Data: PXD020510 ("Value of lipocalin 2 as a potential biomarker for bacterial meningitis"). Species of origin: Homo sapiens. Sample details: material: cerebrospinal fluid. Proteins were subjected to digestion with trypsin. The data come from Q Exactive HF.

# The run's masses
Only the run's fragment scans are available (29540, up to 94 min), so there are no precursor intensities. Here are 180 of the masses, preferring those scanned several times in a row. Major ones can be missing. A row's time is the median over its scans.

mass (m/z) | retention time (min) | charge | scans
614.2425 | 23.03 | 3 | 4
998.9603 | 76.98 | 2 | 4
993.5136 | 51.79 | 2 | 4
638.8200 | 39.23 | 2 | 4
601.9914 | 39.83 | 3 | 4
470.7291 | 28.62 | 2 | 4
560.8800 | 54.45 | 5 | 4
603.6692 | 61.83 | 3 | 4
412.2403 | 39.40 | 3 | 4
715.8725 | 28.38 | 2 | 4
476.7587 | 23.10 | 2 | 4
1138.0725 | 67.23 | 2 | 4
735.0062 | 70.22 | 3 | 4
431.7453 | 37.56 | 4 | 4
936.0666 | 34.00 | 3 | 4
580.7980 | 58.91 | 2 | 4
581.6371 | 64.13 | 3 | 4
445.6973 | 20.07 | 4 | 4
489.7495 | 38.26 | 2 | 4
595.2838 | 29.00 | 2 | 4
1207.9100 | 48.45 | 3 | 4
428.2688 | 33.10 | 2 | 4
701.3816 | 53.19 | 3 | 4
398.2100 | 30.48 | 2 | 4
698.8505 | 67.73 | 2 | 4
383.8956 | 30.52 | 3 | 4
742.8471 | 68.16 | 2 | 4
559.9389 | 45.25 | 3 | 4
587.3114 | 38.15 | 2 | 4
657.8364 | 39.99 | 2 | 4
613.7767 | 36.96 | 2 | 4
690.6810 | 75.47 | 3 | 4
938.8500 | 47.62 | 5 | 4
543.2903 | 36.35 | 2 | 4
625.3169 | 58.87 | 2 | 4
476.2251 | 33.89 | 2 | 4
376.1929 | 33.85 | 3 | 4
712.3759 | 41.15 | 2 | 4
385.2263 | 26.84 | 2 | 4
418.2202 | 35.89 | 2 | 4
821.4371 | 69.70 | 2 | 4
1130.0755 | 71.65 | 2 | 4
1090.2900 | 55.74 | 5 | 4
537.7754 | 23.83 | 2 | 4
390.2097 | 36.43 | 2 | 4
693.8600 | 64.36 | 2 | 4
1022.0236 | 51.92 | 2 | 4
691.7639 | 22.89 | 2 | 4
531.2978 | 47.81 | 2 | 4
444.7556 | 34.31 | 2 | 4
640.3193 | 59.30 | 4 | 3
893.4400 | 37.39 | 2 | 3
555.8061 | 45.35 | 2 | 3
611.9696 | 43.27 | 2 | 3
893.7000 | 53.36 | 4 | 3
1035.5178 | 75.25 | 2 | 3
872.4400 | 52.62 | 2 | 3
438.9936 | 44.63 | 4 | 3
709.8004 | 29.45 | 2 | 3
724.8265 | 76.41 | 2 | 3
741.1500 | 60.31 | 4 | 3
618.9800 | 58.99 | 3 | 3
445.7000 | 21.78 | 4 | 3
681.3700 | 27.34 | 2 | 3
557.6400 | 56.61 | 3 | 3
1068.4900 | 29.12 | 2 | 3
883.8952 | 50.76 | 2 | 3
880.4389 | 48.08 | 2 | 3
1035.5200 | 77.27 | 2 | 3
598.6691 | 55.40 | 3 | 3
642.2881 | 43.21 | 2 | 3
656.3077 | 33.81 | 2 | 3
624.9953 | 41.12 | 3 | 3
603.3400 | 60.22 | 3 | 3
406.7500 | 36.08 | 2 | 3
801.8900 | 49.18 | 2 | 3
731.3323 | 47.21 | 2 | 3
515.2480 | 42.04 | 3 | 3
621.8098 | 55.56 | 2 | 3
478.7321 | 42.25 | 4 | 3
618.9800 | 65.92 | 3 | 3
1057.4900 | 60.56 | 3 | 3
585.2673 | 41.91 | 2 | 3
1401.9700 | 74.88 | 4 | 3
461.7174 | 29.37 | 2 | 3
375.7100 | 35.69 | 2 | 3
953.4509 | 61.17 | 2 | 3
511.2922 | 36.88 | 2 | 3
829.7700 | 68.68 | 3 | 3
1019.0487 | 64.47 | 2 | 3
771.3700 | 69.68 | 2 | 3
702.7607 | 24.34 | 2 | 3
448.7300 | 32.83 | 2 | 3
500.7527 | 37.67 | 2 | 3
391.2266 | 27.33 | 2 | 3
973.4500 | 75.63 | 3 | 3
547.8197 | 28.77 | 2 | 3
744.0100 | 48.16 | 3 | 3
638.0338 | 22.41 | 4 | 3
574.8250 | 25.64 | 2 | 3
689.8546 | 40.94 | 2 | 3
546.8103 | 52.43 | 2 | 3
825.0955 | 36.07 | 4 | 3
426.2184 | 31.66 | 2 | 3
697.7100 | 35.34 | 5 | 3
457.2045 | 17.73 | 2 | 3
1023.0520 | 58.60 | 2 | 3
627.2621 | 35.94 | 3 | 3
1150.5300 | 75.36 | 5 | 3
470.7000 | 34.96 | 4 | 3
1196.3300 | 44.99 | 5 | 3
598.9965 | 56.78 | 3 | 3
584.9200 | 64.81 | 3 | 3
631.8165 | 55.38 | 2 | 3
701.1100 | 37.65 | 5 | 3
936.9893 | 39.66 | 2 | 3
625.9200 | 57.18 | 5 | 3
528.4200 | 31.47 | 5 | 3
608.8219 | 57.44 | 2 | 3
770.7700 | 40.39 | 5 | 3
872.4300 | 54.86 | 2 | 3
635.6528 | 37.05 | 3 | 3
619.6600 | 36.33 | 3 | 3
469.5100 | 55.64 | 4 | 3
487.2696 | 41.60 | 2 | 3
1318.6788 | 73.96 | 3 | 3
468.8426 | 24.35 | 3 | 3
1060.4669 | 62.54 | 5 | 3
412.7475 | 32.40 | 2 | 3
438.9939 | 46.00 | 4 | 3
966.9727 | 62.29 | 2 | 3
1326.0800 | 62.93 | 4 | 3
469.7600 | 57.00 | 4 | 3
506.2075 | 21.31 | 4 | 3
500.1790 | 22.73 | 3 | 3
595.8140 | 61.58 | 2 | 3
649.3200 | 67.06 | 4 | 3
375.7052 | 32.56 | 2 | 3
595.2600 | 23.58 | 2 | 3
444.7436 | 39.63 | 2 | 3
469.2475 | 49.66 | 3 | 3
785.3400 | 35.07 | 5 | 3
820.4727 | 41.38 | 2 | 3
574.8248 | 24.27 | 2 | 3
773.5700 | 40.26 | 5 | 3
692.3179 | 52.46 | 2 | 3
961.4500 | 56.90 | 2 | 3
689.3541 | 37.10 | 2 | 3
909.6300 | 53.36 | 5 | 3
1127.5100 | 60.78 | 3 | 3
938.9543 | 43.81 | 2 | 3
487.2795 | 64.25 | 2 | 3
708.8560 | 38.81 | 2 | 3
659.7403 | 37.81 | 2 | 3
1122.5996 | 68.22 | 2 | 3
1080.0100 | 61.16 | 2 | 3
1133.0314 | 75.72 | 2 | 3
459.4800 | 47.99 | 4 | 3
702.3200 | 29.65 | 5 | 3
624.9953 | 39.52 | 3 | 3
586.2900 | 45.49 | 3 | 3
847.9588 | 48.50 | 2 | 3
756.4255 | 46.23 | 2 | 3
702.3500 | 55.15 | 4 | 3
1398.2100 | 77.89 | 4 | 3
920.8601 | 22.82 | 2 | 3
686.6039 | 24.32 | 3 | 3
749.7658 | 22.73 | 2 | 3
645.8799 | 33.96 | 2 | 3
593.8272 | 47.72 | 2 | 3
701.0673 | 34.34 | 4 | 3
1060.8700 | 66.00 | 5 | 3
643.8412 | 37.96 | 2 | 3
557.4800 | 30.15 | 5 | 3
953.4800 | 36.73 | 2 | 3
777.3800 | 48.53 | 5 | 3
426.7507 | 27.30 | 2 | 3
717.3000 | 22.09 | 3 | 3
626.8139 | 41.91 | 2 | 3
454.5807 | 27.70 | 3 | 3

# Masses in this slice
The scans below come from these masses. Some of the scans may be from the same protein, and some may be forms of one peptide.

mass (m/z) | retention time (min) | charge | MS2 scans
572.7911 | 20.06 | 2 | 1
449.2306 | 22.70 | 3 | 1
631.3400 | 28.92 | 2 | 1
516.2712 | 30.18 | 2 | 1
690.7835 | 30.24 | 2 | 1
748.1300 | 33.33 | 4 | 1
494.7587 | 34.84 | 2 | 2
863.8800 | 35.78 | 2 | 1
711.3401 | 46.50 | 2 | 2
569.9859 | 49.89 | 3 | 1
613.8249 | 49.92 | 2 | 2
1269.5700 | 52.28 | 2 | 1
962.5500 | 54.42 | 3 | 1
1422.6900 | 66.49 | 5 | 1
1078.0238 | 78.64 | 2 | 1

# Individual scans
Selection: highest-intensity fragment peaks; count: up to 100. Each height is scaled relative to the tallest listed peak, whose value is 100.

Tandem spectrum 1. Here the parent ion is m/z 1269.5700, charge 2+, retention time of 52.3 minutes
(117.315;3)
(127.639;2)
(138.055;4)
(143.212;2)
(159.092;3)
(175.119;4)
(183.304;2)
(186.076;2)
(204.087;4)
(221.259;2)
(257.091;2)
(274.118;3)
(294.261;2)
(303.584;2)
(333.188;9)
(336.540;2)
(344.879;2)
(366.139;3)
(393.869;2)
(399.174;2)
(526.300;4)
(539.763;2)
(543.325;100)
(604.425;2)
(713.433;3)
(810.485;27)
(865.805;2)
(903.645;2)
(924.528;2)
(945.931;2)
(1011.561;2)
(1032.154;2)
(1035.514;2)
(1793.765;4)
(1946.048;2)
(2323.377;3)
Candidate: WSGQTAICDNGAGYCSNPGIPIGTR
P(correct): 0.90
From: Complement factor B (CFB, P00751)
Peak identities: imm(W) (159.092), y1 (175.119), b2 (274.118), y3 (333.188), y5-NH3 (526.300), y5 (543.325), y7 (713.433), y8 (810.485), y9 (924.528), y19-NH3++ (945.931), y10 (1011.561)

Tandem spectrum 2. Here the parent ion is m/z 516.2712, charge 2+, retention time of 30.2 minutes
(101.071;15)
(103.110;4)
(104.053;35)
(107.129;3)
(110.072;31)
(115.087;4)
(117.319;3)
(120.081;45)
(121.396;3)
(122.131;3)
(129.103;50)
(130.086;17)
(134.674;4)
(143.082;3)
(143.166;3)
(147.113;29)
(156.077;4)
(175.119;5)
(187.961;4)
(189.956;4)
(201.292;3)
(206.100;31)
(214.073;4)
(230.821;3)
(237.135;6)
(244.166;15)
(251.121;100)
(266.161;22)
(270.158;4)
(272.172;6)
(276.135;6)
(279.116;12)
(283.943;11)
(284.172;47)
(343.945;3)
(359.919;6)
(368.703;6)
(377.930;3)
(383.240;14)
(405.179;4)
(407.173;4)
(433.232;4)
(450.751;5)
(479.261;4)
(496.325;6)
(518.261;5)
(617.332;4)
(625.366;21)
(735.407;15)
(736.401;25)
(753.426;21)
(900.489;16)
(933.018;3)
Candidate: MFQEIVHK
P(correct): 0.99
From: Beta-Ala-His dipeptidase (CNDP1, Q96KN2)
Peak identities: imm(Q) (101.071), imm(M) (104.053), imm(H) (110.072), imm(F) (120.081), y1-H2O (129.103), y1-NH3 (130.086), y1 (147.113), VH internal (237.135), a2 (251.121), y2-H2O (266.161), FQ internal (276.135), b2 (279.116), y2 (284.172), y6-NH3++ (368.703), y3 (383.240), FQE internal (405.179), b3 (407.173), y7++ (450.751), EIVH internal (479.261), y4 (496.325), FQEI internal (518.261), y5 (625.366), y6-NH3 (736.401), y6 (753.426), y7 (900.489)

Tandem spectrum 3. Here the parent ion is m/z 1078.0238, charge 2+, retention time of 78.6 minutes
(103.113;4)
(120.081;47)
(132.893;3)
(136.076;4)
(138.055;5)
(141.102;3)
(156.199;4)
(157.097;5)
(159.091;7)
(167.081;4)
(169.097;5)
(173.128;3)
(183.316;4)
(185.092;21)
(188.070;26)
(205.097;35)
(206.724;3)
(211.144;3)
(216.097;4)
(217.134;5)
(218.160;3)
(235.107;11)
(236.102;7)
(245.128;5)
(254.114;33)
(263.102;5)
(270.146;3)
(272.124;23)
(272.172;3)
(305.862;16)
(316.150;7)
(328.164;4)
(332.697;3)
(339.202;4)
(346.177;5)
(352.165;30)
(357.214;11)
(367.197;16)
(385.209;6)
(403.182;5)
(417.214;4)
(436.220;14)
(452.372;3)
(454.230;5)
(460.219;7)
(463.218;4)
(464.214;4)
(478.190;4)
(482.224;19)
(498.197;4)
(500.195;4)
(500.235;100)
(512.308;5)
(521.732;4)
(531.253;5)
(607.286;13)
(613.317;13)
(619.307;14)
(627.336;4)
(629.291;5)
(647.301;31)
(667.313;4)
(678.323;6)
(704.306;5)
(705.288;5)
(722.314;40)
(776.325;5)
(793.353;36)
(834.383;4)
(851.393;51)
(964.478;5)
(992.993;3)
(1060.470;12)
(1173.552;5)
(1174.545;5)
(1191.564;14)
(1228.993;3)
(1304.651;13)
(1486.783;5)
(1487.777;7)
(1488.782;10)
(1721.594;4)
Candidate: APFTNFDPSTLLPSSLDFW
P(correct): 0.99
From: Carbonic anhydrase 1 (CA1, P00915)
Peak identities: imm(F) (120.081), a2 (141.102), imm(W) (159.091), b2 (169.097), y1 (205.097), PSS-H2O internal (254.114), PSS internal (272.124), SLD internal (316.150), PFT-H2O internal (328.164), PFT internal (346.177), y2 (352.165), LPSS internal (385.209), SSLD internal (403.182), b4 (417.214), PFTN internal (460.219), SLDF internal (463.218), TNFD internal (478.190), PSSLD internal (500.235), PSTLL internal (512.308), b5 (531.253), PFTNF internal (607.286), PSSLDF internal (647.301), y5 (667.313), b6 (678.323), PFTNFD internal (722.314), b7-NH3 (776.325), b7 (793.353), y7 (851.393), y8 (964.478), b10-H2O (1060.470), b11-H2O (1173.552), b11-NH3 (1174.545), b11 (1191.564), b12 (1304.651)

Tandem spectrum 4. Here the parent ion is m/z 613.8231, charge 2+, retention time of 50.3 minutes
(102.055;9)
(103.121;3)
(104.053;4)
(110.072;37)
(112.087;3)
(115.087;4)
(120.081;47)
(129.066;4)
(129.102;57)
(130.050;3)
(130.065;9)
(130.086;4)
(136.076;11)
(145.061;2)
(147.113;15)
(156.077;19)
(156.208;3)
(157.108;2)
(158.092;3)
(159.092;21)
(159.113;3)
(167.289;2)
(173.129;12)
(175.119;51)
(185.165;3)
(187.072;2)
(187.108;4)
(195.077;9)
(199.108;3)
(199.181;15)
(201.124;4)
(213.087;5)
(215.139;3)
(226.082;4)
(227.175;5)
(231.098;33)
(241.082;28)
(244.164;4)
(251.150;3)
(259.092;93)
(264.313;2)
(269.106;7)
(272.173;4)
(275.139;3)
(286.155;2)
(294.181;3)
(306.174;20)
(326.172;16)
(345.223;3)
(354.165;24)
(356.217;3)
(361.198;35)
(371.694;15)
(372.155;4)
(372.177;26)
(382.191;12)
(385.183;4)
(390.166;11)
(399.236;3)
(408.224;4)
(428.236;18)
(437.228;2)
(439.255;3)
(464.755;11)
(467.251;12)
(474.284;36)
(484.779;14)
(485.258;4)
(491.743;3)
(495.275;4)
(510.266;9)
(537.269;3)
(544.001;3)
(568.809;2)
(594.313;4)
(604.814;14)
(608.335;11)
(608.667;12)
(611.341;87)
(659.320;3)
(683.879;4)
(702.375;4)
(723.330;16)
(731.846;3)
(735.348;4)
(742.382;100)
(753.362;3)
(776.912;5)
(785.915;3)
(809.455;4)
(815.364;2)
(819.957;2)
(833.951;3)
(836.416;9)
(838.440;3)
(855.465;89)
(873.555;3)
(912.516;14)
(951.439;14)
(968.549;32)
Candidate: EEILMHLWR
P(correct): 0.99
From: Beta-Ala-His dipeptidase (CNDP1, Q96KN2)
Peak identities: a1 (102.055), imm(M) (104.053), imm(H) (110.072), imm(R-NH3) (112.087), y1-H2O (157.108), y1-NH3 (158.092), imm(W) (159.092), y1 (175.119), IL-CO internal (199.181), IL internal (227.175), a2 (231.098), b2-H2O (241.082), HL internal (251.150), b2 (259.092), MH internal (269.106), y4++ (306.174), b3-H2O (354.165), EIL internal (356.217), y2 (361.198), y5++ (371.694), b3 (372.177), LMH internal (382.191), y6++ (428.236), HLW internal (437.228), b4-H2O (467.251), y3 (474.284), y7++ (484.779), b4 (485.258), ILMH internal (495.275), y4-NH3 (594.313), prec-H2O++ (604.814), y4 (611.341), b6-H2O (735.348), y5 (742.382), b6 (753.362), y6-NH3 (838.440), y6 (855.465), y7 (968.549)

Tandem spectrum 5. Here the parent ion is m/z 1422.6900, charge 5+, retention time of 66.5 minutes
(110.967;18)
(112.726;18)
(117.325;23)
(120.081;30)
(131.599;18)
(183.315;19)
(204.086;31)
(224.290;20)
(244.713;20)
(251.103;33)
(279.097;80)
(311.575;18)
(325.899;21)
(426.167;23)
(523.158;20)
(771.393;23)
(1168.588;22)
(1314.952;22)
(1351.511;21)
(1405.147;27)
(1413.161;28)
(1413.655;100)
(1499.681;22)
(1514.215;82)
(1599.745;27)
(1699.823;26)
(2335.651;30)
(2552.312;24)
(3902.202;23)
Candidate: not identified

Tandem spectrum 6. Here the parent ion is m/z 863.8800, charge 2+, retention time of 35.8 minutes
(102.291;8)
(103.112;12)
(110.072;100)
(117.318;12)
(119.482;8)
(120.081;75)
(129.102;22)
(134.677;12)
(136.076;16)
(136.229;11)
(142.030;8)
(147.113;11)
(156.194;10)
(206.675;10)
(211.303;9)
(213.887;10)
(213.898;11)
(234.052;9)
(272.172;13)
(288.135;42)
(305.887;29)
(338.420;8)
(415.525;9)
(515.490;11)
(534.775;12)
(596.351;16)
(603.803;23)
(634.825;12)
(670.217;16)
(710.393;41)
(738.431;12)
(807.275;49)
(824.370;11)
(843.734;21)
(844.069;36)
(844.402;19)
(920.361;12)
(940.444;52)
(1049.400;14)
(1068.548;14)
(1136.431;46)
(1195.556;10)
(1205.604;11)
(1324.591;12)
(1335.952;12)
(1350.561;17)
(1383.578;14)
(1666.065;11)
Candidate: GTFATLSELHC[+305.0682]DK
P(correct): 0.40
Lower-ranked matches: other [0.60]
From: Hemoglobin subunit beta (HBB, P68871) (or a close relative), if the peptide is right
Peak identities: imm(H) (110.072), imm(F) (120.081), y1-H2O (129.102), y1 (147.113), b3-H2O (288.135), y3 (670.217), y4 (807.275), y5 (920.361), y6 (1049.400), y7 (1136.431), y9 (1350.561)

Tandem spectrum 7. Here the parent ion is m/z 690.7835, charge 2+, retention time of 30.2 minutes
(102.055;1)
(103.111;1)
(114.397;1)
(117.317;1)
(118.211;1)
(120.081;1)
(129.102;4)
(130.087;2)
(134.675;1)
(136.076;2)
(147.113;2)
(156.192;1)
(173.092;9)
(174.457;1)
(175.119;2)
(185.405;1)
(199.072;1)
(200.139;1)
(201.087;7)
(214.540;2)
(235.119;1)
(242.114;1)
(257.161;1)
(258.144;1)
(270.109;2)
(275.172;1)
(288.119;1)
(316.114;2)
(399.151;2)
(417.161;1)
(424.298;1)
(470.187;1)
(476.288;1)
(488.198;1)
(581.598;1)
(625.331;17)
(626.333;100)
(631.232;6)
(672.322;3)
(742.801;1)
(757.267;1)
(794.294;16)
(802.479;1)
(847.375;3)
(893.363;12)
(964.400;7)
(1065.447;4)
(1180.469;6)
Candidate: AEDTAVYYC[+119.0041]AR
P(correct): 0.40
Lower-ranked matches: other [0.60]
From: Immunoglobulin alpha-2 heavy chain (P0DOX2) (or a close relative), if the peptide is right
Peak identities: imm(E) (102.055), imm(Y) (136.076), a2 (173.092), y1 (175.119), b2 (201.087), a3 (288.119), b3 (316.114), b4-H2O (399.151), b4 (417.161), b5-H2O (470.187), b5 (488.198), y4 (631.232), y5 (794.294), y6 (893.363), y7 (964.400), y8 (1065.447), y9 (1180.469)

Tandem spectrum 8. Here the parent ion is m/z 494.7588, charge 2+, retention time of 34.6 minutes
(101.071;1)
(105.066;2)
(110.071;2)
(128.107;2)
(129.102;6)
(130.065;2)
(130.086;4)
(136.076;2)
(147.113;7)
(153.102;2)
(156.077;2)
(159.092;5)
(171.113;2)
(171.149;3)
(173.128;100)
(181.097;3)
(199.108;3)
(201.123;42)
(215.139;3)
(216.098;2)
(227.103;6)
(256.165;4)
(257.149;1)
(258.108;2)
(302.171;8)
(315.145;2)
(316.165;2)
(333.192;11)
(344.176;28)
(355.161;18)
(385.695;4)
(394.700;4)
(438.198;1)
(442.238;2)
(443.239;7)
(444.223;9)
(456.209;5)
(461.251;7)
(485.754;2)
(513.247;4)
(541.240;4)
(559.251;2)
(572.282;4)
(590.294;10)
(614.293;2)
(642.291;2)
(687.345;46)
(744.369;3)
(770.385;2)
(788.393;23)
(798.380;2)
Candidate: SLTPEQWK
P(correct): 0.99
From: Immunoglobulin lambda-1 light chain (P0DOX8) (or a close relative)
Peak identities: imm(Q) (101.071), y1-H2O (129.102), y1-NH3 (130.086), y1 (147.113), imm(W) (159.092), TP-CO internal (171.113), a2 (173.128), TP-H2O internal (181.097), TP internal (199.108), b2 (201.123), LT internal (215.139), PE internal (227.103), EQ internal (258.108), b3 (302.171), QW internal (315.145), y2-NH3 (316.165), y2 (333.192), y5++ (344.176), PEQ internal (355.161), y6-H2O++ (385.695), y6++ (394.700), y7-H2O++ (442.238), y3-H2O (443.239), y3-NH3 (444.223), TPEQ internal (456.209), y3 (461.251), prec-H2O++ (485.754), PEQW internal (541.240), y4-H2O (572.282), y4 (590.294), y5 (687.345), y6-H2O (770.385), y6 (788.393)

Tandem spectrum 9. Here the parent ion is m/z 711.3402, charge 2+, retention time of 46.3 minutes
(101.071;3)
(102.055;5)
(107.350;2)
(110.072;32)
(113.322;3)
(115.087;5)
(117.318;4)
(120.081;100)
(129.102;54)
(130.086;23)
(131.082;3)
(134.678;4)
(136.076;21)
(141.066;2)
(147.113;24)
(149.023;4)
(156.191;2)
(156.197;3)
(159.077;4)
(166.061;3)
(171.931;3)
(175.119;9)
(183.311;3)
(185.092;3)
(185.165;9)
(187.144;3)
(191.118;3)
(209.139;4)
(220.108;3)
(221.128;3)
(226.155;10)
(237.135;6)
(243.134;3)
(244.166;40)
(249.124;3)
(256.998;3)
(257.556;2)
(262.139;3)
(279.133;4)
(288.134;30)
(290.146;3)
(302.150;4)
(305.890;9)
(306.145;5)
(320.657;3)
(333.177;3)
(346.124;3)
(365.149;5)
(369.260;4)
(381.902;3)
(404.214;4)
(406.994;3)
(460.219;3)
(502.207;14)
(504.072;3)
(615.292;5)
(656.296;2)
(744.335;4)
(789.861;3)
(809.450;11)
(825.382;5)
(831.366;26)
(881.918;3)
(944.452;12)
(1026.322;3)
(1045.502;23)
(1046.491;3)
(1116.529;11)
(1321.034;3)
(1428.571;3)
Candidate: GTFATLSELHCDK
P(correct): 0.90
From: Hemoglobin subunit beta (HBB, P68871) (or a close relative)
Peak identities: imm(E) (102.055), imm(H) (110.072), imm(F) (120.081), y1-H2O (129.102), y1-NH3 (130.086), a2 (131.082), b2-H2O (141.066), y1 (147.113), b2 (159.077), TF-CO internal (221.128), EL internal (243.134), TF internal (249.124), y2 (262.139), b3-H2O (288.134), b3 (306.145), y3 (365.149), b5-H2O (460.219), y4 (502.207), y5 (615.292), y6 (744.335), y7 (831.366), y8 (944.452), y9 (1045.502), y10 (1116.529)

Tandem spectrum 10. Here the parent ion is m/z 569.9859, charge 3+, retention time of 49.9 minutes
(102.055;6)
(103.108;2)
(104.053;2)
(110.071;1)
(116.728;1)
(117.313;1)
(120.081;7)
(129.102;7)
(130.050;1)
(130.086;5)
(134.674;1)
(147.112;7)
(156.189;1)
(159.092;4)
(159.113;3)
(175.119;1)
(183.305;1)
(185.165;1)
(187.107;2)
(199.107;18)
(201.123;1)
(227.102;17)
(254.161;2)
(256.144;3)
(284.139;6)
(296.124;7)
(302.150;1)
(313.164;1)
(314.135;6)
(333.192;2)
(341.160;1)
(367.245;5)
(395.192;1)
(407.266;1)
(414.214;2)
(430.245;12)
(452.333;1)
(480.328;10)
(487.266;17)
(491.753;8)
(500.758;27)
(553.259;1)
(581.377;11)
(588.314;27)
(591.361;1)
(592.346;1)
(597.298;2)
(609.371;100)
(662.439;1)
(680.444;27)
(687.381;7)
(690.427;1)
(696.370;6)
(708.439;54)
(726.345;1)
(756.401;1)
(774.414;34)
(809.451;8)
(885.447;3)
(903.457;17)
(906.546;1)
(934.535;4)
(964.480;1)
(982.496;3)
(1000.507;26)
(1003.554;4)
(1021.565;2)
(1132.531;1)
Candidate: RPILEVPESVTGPWK
P(correct): 0.99
From: V-set and immunoglobulin domain-containing protein 4 (VSIG4, Q9Y279)
Peak identities: imm(E) (102.055), y1-H2O (129.102), y1-NH3 (130.086), y1 (147.112), imm(W) (159.092), SV-CO internal (159.113), b3-H2O++ (175.119), SV internal (187.107), PE-CO internal (199.107), VT internal (201.123), PE internal (227.102), b2 (254.161), PW-CO internal (256.144), PW internal (284.139), PES-H2O internal (296.124), PES internal (314.135), y2 (333.192), GPW internal (341.160), b3 (367.245), y3 (430.245), a4 (452.333), b4 (480.328), y4 (487.266), y9-H2O++ (491.753), y9++ (500.758), a5 (581.377), y5 (588.314), b5-H2O (591.361), b5-NH3 (592.346), b5 (609.371), a6 (680.444), y6 (687.381), b6-H2O (690.427), b6 (708.439), y7-H2O (756.401), y7 (774.414), y8-H2O (885.447), y8 (903.457), b8 (934.535), y9-H2O (982.496), y9 (1000.507), b9-H2O (1003.554), b9 (1021.565)

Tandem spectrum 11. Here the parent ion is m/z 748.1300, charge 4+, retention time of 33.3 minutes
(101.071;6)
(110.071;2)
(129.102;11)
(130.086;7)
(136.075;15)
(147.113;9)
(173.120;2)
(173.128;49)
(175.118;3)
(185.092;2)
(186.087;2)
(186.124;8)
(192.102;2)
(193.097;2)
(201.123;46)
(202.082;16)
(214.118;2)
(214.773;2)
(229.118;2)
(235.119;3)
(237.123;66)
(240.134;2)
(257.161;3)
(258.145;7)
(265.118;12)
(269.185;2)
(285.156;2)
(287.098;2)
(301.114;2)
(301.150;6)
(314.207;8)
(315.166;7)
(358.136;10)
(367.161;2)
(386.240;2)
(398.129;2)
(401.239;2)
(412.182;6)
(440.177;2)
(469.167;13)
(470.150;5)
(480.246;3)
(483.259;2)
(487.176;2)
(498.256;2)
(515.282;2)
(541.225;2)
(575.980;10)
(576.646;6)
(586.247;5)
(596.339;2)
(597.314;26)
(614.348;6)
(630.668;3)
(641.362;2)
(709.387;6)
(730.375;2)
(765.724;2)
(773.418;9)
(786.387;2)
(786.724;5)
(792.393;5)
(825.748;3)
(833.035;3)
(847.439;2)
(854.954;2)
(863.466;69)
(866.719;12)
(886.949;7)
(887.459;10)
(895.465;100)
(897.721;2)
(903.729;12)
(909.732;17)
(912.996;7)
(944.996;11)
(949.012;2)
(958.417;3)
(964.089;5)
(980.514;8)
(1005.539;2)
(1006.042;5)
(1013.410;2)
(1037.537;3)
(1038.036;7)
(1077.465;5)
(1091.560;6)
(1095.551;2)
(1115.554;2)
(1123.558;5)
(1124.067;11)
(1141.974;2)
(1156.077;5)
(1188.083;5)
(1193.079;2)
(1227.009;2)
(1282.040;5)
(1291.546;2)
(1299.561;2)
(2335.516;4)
Candidate: SLLSNVEGDNAVPM(ox)QHNNRPTQPLKGR with an M+1 precursor
P(correct): 0.85
Lower-ranked matches: other [0.15]
From: Carbonic anhydrase 1 (CA1, P00915)
Peak identities: imm(Q) (101.071), imm(H) (110.071), a2 (173.128), y1 (175.118), b2 (201.123), NAV internal (285.156), GDN internal (287.098), DNA internal (301.114), SNV internal (301.150), b3 (314.207), LSN internal (315.166), GDNA internal (358.136), b4 (401.239), b5-NH3 (498.256), b5 (515.282), b6-H2O (596.339), y15+++ (597.314), b6 (614.348), y12++ (709.387), y19+++ (730.375), y13++ (773.418), y21+++ (792.393), y15-CH4SO++ (863.466), y15-NH3++ (886.949), y15++ (895.465), y16-CH4SO++ (912.996), y16++ (944.996), y17++ (980.514), y18-CH4SO++ (1005.539), y18-CH4SO++ isotope (1006.042), y18++ (1037.537), y18++ isotope (1038.036), y20-CH4SO++ (1091.560), y20++ (1123.558), y20++ isotope (1124.067), y21-CH4SO++ (1156.077), y21++ (1188.083)

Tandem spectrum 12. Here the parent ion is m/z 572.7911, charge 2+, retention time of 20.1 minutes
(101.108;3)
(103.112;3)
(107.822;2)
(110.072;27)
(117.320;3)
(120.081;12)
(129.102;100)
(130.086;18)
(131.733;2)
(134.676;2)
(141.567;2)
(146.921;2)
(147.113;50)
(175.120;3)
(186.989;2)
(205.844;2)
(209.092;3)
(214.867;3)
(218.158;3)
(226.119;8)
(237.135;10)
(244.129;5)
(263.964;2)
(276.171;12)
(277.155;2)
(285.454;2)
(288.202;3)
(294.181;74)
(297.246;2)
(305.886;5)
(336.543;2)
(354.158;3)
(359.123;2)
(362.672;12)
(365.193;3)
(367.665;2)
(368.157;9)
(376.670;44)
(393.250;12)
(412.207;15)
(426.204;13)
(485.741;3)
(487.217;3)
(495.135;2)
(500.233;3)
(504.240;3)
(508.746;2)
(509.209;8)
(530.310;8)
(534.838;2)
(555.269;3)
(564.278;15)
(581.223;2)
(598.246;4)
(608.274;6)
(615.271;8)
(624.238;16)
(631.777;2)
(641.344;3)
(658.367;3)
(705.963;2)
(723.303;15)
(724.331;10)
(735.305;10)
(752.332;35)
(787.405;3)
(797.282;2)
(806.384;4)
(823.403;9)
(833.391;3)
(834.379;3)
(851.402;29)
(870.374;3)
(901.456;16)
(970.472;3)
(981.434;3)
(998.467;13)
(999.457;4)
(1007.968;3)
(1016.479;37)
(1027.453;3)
Candidate: KDNEQHVFK
P(correct): 0.99
From: Complement factor B (CFB, P00751)
Peak identities: a1 (101.108), imm(H) (110.072), imm(F) (120.081), y1-H2O (129.102), y1-NH3 (130.086), y1 (147.113), b2-H2O (226.119), HV internal (237.135), b2 (244.129), y2-H2O (276.171), y2-NH3 (277.155), y2 (294.181), DNE internal (359.123), QHV internal (365.193), b6-H2O++ (367.665), b6-NH3++ (368.157), b6++ (376.670), y3 (393.250), b7++ (426.204), b4 (487.217), y8-NH3++ (500.233), y8++ (508.746), NEQH internal (509.209), y4 (530.310), prec-NH3++ (564.278), b5-NH3 (598.246), b5 (615.271), y5-NH3 (641.344), y5 (658.367), b6-NH3 (735.305), b6 (752.332), y6 (787.405), a7 (823.403), b7-H2O (833.391), b7-NH3 (834.379), b7 (851.402), y7 (901.456), a8 (970.472), b8-NH3 (981.434), b8 (998.467), y8-NH3 (999.457), y8 (1016.479)

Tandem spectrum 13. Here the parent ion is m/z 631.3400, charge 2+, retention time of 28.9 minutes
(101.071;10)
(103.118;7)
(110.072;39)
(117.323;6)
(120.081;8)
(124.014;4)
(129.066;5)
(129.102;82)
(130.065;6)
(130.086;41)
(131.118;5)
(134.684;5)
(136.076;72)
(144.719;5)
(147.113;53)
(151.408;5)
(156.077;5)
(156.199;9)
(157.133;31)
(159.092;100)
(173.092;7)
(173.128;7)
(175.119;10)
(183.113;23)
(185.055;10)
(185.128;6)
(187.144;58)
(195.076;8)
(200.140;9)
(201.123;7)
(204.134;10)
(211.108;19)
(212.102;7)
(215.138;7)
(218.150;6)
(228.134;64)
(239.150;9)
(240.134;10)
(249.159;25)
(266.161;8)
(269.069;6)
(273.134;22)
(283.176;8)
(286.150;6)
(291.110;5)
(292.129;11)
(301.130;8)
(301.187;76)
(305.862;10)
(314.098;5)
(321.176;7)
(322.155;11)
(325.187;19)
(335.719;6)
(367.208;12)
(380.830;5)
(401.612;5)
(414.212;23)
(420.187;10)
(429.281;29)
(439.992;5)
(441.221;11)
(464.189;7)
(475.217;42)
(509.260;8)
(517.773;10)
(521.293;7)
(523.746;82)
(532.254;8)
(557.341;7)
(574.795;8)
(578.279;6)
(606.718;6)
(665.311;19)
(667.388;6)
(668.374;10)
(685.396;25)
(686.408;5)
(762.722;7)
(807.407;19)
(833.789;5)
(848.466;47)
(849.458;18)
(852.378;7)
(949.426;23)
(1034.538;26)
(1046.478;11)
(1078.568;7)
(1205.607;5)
Candidate: LNWYQQKPGK
P(correct): 0.99
From: Immunoglobulin kappa variable 1-39 (IGKV1-39, P01597) (or a close relative)
Peak identities: imm(Q) (101.071), y1-H2O (129.102), y1-NH3 (130.086), imm(Y) (136.076), y1 (147.113), imm(W) (159.092), a2 (200.140), y2 (204.134), b2-NH3 (211.108), b2 (228.134), NW-CO internal (273.134), y3-H2O (283.176), YQ internal (292.129), NW internal (301.130), y3 (301.187), b3 (414.212), YQQ internal (420.187), y4 (429.281), NWY internal (464.189), y8-NH3++ (509.260), y8++ (517.773), y5 (557.341), y9++ (574.795), y6-NH3 (668.374), y6 (685.396), y7 (848.466), y8 (1034.538)

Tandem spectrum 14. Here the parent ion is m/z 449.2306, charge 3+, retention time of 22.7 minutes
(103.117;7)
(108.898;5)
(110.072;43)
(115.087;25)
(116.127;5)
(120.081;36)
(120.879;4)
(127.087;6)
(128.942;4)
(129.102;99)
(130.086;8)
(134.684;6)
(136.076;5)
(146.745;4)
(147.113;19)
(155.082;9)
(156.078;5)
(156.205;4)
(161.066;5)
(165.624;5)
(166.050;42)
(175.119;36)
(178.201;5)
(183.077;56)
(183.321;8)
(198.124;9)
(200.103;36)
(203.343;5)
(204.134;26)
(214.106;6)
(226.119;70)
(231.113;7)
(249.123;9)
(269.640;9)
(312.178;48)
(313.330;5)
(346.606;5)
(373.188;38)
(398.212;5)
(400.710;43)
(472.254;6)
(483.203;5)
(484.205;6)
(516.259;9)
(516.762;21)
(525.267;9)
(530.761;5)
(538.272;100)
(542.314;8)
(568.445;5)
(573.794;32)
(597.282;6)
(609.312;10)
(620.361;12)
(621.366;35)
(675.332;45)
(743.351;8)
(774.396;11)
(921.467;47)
Candidate: AQPQFVHPEHR
P(correct): 0.99
From: Calsyntenin-1 (CLSTN1, O94985)
Peak identities: imm(H) (110.072), imm(F) (120.081), y1 (175.119), b2-NH3 (183.077), QP-CO internal (198.124), b2 (200.103), QP internal (226.119), y4++ (269.640), y2 (312.178), PQF internal (373.188), PQFV internal (472.254), y8-H2O++ (516.259), y8++ (525.267), y4 (538.272), y9++ (573.794), PQFVH internal (609.312), y5 (675.332), y6 (774.396), y7 (921.467)

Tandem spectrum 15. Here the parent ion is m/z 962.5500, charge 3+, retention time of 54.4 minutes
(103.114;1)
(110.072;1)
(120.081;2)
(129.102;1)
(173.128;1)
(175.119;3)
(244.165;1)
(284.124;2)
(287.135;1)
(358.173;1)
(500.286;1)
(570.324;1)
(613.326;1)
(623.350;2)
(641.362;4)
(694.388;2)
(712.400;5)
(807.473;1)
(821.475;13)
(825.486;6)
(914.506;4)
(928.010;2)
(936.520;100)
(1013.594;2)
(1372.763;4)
Candidate: unidentified

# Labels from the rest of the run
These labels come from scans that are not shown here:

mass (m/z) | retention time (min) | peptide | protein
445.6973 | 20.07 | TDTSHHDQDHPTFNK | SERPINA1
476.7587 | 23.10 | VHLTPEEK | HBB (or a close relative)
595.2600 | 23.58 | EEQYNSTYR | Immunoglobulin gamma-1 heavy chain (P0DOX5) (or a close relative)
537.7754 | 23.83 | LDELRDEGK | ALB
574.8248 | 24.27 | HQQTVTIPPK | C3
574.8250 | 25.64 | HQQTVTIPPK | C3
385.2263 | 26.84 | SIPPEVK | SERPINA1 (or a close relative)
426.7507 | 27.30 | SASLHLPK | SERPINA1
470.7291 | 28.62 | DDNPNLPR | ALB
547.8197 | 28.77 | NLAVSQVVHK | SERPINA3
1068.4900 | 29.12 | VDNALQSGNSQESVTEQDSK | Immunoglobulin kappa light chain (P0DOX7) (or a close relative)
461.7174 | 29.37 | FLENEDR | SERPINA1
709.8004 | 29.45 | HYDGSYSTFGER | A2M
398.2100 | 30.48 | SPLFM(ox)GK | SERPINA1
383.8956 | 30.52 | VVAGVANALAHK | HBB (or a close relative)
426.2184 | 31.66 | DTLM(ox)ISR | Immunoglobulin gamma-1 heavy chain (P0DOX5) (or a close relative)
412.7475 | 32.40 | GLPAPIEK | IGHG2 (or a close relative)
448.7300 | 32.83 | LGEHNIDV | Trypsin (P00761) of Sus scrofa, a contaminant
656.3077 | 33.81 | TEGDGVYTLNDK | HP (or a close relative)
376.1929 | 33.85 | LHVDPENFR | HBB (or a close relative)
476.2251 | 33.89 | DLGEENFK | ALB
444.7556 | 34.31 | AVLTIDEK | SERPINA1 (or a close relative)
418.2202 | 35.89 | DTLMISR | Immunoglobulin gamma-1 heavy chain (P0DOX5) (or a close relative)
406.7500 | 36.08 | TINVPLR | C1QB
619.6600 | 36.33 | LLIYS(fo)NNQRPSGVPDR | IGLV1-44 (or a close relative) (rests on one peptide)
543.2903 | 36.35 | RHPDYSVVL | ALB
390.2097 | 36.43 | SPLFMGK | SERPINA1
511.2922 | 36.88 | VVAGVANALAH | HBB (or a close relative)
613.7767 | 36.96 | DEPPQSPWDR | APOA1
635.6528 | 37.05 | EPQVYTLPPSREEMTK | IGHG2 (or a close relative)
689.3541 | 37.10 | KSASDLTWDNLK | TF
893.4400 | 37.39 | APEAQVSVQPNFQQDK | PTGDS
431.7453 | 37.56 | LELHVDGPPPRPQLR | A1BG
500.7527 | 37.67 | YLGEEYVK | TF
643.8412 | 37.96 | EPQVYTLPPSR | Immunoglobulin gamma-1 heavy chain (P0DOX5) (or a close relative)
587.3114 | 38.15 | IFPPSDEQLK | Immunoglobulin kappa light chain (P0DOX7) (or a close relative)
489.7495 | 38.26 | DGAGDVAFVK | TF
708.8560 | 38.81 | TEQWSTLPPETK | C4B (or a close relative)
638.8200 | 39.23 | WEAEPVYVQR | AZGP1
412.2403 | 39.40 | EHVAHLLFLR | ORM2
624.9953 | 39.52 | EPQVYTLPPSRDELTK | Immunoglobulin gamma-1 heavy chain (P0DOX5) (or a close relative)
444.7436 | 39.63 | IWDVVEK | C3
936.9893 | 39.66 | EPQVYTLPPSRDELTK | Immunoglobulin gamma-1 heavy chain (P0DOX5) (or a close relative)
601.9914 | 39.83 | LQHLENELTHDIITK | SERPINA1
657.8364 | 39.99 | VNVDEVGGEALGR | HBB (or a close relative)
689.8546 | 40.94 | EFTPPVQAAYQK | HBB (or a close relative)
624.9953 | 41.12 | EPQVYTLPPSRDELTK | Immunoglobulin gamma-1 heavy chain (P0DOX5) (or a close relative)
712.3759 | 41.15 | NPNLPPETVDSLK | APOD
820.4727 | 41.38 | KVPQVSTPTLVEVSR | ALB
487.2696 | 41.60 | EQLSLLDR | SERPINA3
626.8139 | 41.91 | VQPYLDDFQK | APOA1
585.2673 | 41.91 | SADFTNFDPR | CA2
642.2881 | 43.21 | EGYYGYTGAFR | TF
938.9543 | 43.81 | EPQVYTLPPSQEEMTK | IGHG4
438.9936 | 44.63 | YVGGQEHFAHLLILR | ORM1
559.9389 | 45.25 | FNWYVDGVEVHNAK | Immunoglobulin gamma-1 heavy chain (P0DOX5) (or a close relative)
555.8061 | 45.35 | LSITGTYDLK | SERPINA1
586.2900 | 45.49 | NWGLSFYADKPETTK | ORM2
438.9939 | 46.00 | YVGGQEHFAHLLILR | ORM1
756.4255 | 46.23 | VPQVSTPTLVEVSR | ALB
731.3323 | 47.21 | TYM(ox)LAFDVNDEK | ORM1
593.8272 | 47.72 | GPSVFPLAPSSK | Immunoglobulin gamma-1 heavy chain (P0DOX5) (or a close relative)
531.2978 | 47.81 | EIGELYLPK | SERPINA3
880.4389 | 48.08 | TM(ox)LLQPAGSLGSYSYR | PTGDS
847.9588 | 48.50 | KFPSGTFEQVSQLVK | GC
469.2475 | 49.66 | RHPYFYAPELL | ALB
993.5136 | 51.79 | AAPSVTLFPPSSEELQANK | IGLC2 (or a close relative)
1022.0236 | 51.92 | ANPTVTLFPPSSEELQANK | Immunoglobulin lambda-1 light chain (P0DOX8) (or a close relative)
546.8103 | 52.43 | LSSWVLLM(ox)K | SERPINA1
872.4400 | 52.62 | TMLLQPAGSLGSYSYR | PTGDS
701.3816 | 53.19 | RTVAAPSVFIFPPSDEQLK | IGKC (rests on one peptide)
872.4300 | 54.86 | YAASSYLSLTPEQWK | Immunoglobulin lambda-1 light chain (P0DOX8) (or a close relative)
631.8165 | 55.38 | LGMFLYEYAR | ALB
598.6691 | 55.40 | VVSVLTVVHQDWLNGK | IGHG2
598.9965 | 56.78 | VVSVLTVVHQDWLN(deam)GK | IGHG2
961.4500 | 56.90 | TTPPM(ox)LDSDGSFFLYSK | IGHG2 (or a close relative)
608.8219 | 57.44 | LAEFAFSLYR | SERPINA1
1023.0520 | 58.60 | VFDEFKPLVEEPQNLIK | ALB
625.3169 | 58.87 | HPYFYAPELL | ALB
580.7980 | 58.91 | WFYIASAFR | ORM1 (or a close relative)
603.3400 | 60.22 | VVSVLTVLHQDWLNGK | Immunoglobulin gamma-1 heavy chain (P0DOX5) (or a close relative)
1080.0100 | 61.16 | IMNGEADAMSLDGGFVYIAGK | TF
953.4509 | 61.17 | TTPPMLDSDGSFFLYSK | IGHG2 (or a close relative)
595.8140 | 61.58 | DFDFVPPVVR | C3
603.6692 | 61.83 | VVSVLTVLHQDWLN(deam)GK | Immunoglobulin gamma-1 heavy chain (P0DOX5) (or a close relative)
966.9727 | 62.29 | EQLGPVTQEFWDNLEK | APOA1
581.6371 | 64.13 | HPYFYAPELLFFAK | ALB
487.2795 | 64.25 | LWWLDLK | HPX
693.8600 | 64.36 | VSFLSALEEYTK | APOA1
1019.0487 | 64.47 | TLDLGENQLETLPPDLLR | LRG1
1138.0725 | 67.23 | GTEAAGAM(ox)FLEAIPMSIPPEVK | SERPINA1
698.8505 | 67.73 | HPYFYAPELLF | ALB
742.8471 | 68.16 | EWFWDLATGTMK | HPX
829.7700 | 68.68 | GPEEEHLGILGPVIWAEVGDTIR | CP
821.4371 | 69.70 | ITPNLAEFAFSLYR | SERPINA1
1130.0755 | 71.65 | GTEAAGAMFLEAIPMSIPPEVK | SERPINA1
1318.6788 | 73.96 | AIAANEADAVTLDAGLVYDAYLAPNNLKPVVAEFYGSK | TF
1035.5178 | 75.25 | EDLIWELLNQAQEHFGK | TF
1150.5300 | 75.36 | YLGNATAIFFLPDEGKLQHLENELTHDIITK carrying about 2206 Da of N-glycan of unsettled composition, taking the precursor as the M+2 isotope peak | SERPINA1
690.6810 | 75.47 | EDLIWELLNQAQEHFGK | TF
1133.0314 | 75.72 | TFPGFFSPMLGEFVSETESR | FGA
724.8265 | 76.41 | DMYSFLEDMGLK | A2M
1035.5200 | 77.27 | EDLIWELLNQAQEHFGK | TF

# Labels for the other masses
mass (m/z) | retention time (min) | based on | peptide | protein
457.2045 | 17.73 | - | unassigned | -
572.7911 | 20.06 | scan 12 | KDNEQHVFK | CFB
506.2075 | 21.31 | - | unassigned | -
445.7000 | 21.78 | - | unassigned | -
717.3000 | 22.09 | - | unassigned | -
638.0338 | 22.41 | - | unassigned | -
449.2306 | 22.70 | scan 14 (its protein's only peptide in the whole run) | AQPQFVHPEHR | CLSTN1 (rests on one peptide)
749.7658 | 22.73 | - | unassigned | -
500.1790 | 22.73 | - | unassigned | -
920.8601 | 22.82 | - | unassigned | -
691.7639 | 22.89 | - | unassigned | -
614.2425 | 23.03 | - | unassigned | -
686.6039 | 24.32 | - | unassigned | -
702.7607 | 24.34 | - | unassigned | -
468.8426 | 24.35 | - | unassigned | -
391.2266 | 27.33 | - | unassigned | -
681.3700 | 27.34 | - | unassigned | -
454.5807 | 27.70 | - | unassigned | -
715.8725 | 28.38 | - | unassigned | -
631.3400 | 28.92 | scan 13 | LNWYQQKPGK | IGKV1-39 (or a close relative)
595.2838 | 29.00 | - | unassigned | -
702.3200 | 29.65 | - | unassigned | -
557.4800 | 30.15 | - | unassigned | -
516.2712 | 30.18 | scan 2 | MFQEIVHK | CNDP1
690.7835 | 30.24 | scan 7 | AEDTAVYYC[+119.0041]AR (only a guess) | Immunoglobulin alpha-2 heavy chain (P0DOX2) (or a close relative), if the peptide is right
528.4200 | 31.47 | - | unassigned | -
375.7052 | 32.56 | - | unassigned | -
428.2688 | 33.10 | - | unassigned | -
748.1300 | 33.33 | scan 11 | SLLSNVEGDNAVPM(ox)QHNNRPTQPLKGR with an M+1 precursor | CA1
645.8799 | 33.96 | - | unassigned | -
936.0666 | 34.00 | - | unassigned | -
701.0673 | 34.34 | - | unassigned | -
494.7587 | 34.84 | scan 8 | SLTPEQWK | Immunoglobulin lambda-1 light chain (P0DOX8) (or a close relative)
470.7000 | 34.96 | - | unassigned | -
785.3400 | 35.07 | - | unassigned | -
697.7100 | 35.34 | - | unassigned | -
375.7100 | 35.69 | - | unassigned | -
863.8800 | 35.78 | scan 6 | GTFATLSELHC[+305.0682]DK (only a guess) | HBB (or a close relative), if the peptide is right
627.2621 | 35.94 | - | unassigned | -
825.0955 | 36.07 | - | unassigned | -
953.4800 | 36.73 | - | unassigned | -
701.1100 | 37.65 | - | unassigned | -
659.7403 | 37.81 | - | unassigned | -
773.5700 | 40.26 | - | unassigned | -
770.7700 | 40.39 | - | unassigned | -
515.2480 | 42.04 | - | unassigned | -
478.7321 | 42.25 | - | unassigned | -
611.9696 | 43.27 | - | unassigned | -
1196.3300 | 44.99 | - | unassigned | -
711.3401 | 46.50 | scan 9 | GTFATLSELHCDK | HBB (or a close relative)
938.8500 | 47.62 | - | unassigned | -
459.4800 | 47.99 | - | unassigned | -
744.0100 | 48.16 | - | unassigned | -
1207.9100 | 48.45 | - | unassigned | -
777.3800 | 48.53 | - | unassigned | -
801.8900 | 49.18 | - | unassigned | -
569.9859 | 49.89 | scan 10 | RPILEVPESVTGPWK | VSIG4
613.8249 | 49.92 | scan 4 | EEILMHLWR | CNDP1
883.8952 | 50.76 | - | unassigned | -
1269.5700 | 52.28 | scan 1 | WSGQTAICDNGAGYCSNPGIPIGTR | CFB
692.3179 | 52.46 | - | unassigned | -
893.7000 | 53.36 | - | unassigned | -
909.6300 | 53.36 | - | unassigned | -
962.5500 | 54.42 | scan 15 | unassigned | -
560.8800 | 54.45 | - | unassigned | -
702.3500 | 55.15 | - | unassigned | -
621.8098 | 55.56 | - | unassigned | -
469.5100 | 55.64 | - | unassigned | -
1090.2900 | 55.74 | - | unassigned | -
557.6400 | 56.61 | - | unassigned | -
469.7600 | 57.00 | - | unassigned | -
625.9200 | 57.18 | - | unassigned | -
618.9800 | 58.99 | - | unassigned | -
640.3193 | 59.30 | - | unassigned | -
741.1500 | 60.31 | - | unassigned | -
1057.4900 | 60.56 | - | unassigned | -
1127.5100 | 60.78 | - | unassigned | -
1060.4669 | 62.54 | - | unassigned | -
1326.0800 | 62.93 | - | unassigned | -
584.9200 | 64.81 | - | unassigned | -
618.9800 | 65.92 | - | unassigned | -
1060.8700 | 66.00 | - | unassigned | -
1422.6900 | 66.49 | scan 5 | unassigned | -
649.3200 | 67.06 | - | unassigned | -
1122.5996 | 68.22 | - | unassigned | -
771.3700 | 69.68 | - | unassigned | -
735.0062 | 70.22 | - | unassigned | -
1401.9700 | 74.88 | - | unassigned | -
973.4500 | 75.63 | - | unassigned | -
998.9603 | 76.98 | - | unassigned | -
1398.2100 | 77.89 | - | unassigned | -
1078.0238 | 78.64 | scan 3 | APFTNFDPSTLLPSSLDFW | CA1

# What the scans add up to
- Scans 1 and 12: 2 peptides of Complement factor B (CFB, P00751). These scans cover residues 151-175 and 446-454 of its 764 residues.
- Scans 2 and 4: 2 peptides of Beta-Ala-His dipeptidase (CNDP1, Q96KN2). These scans cover residues 335-343 and 456-463 of its 507 residues.
- Scans 3 and 11: 2 peptides of Carbonic anhydrase 1 (CA1, P00915). These scans cover residues 175-193 and 229-255 of its 261 residues.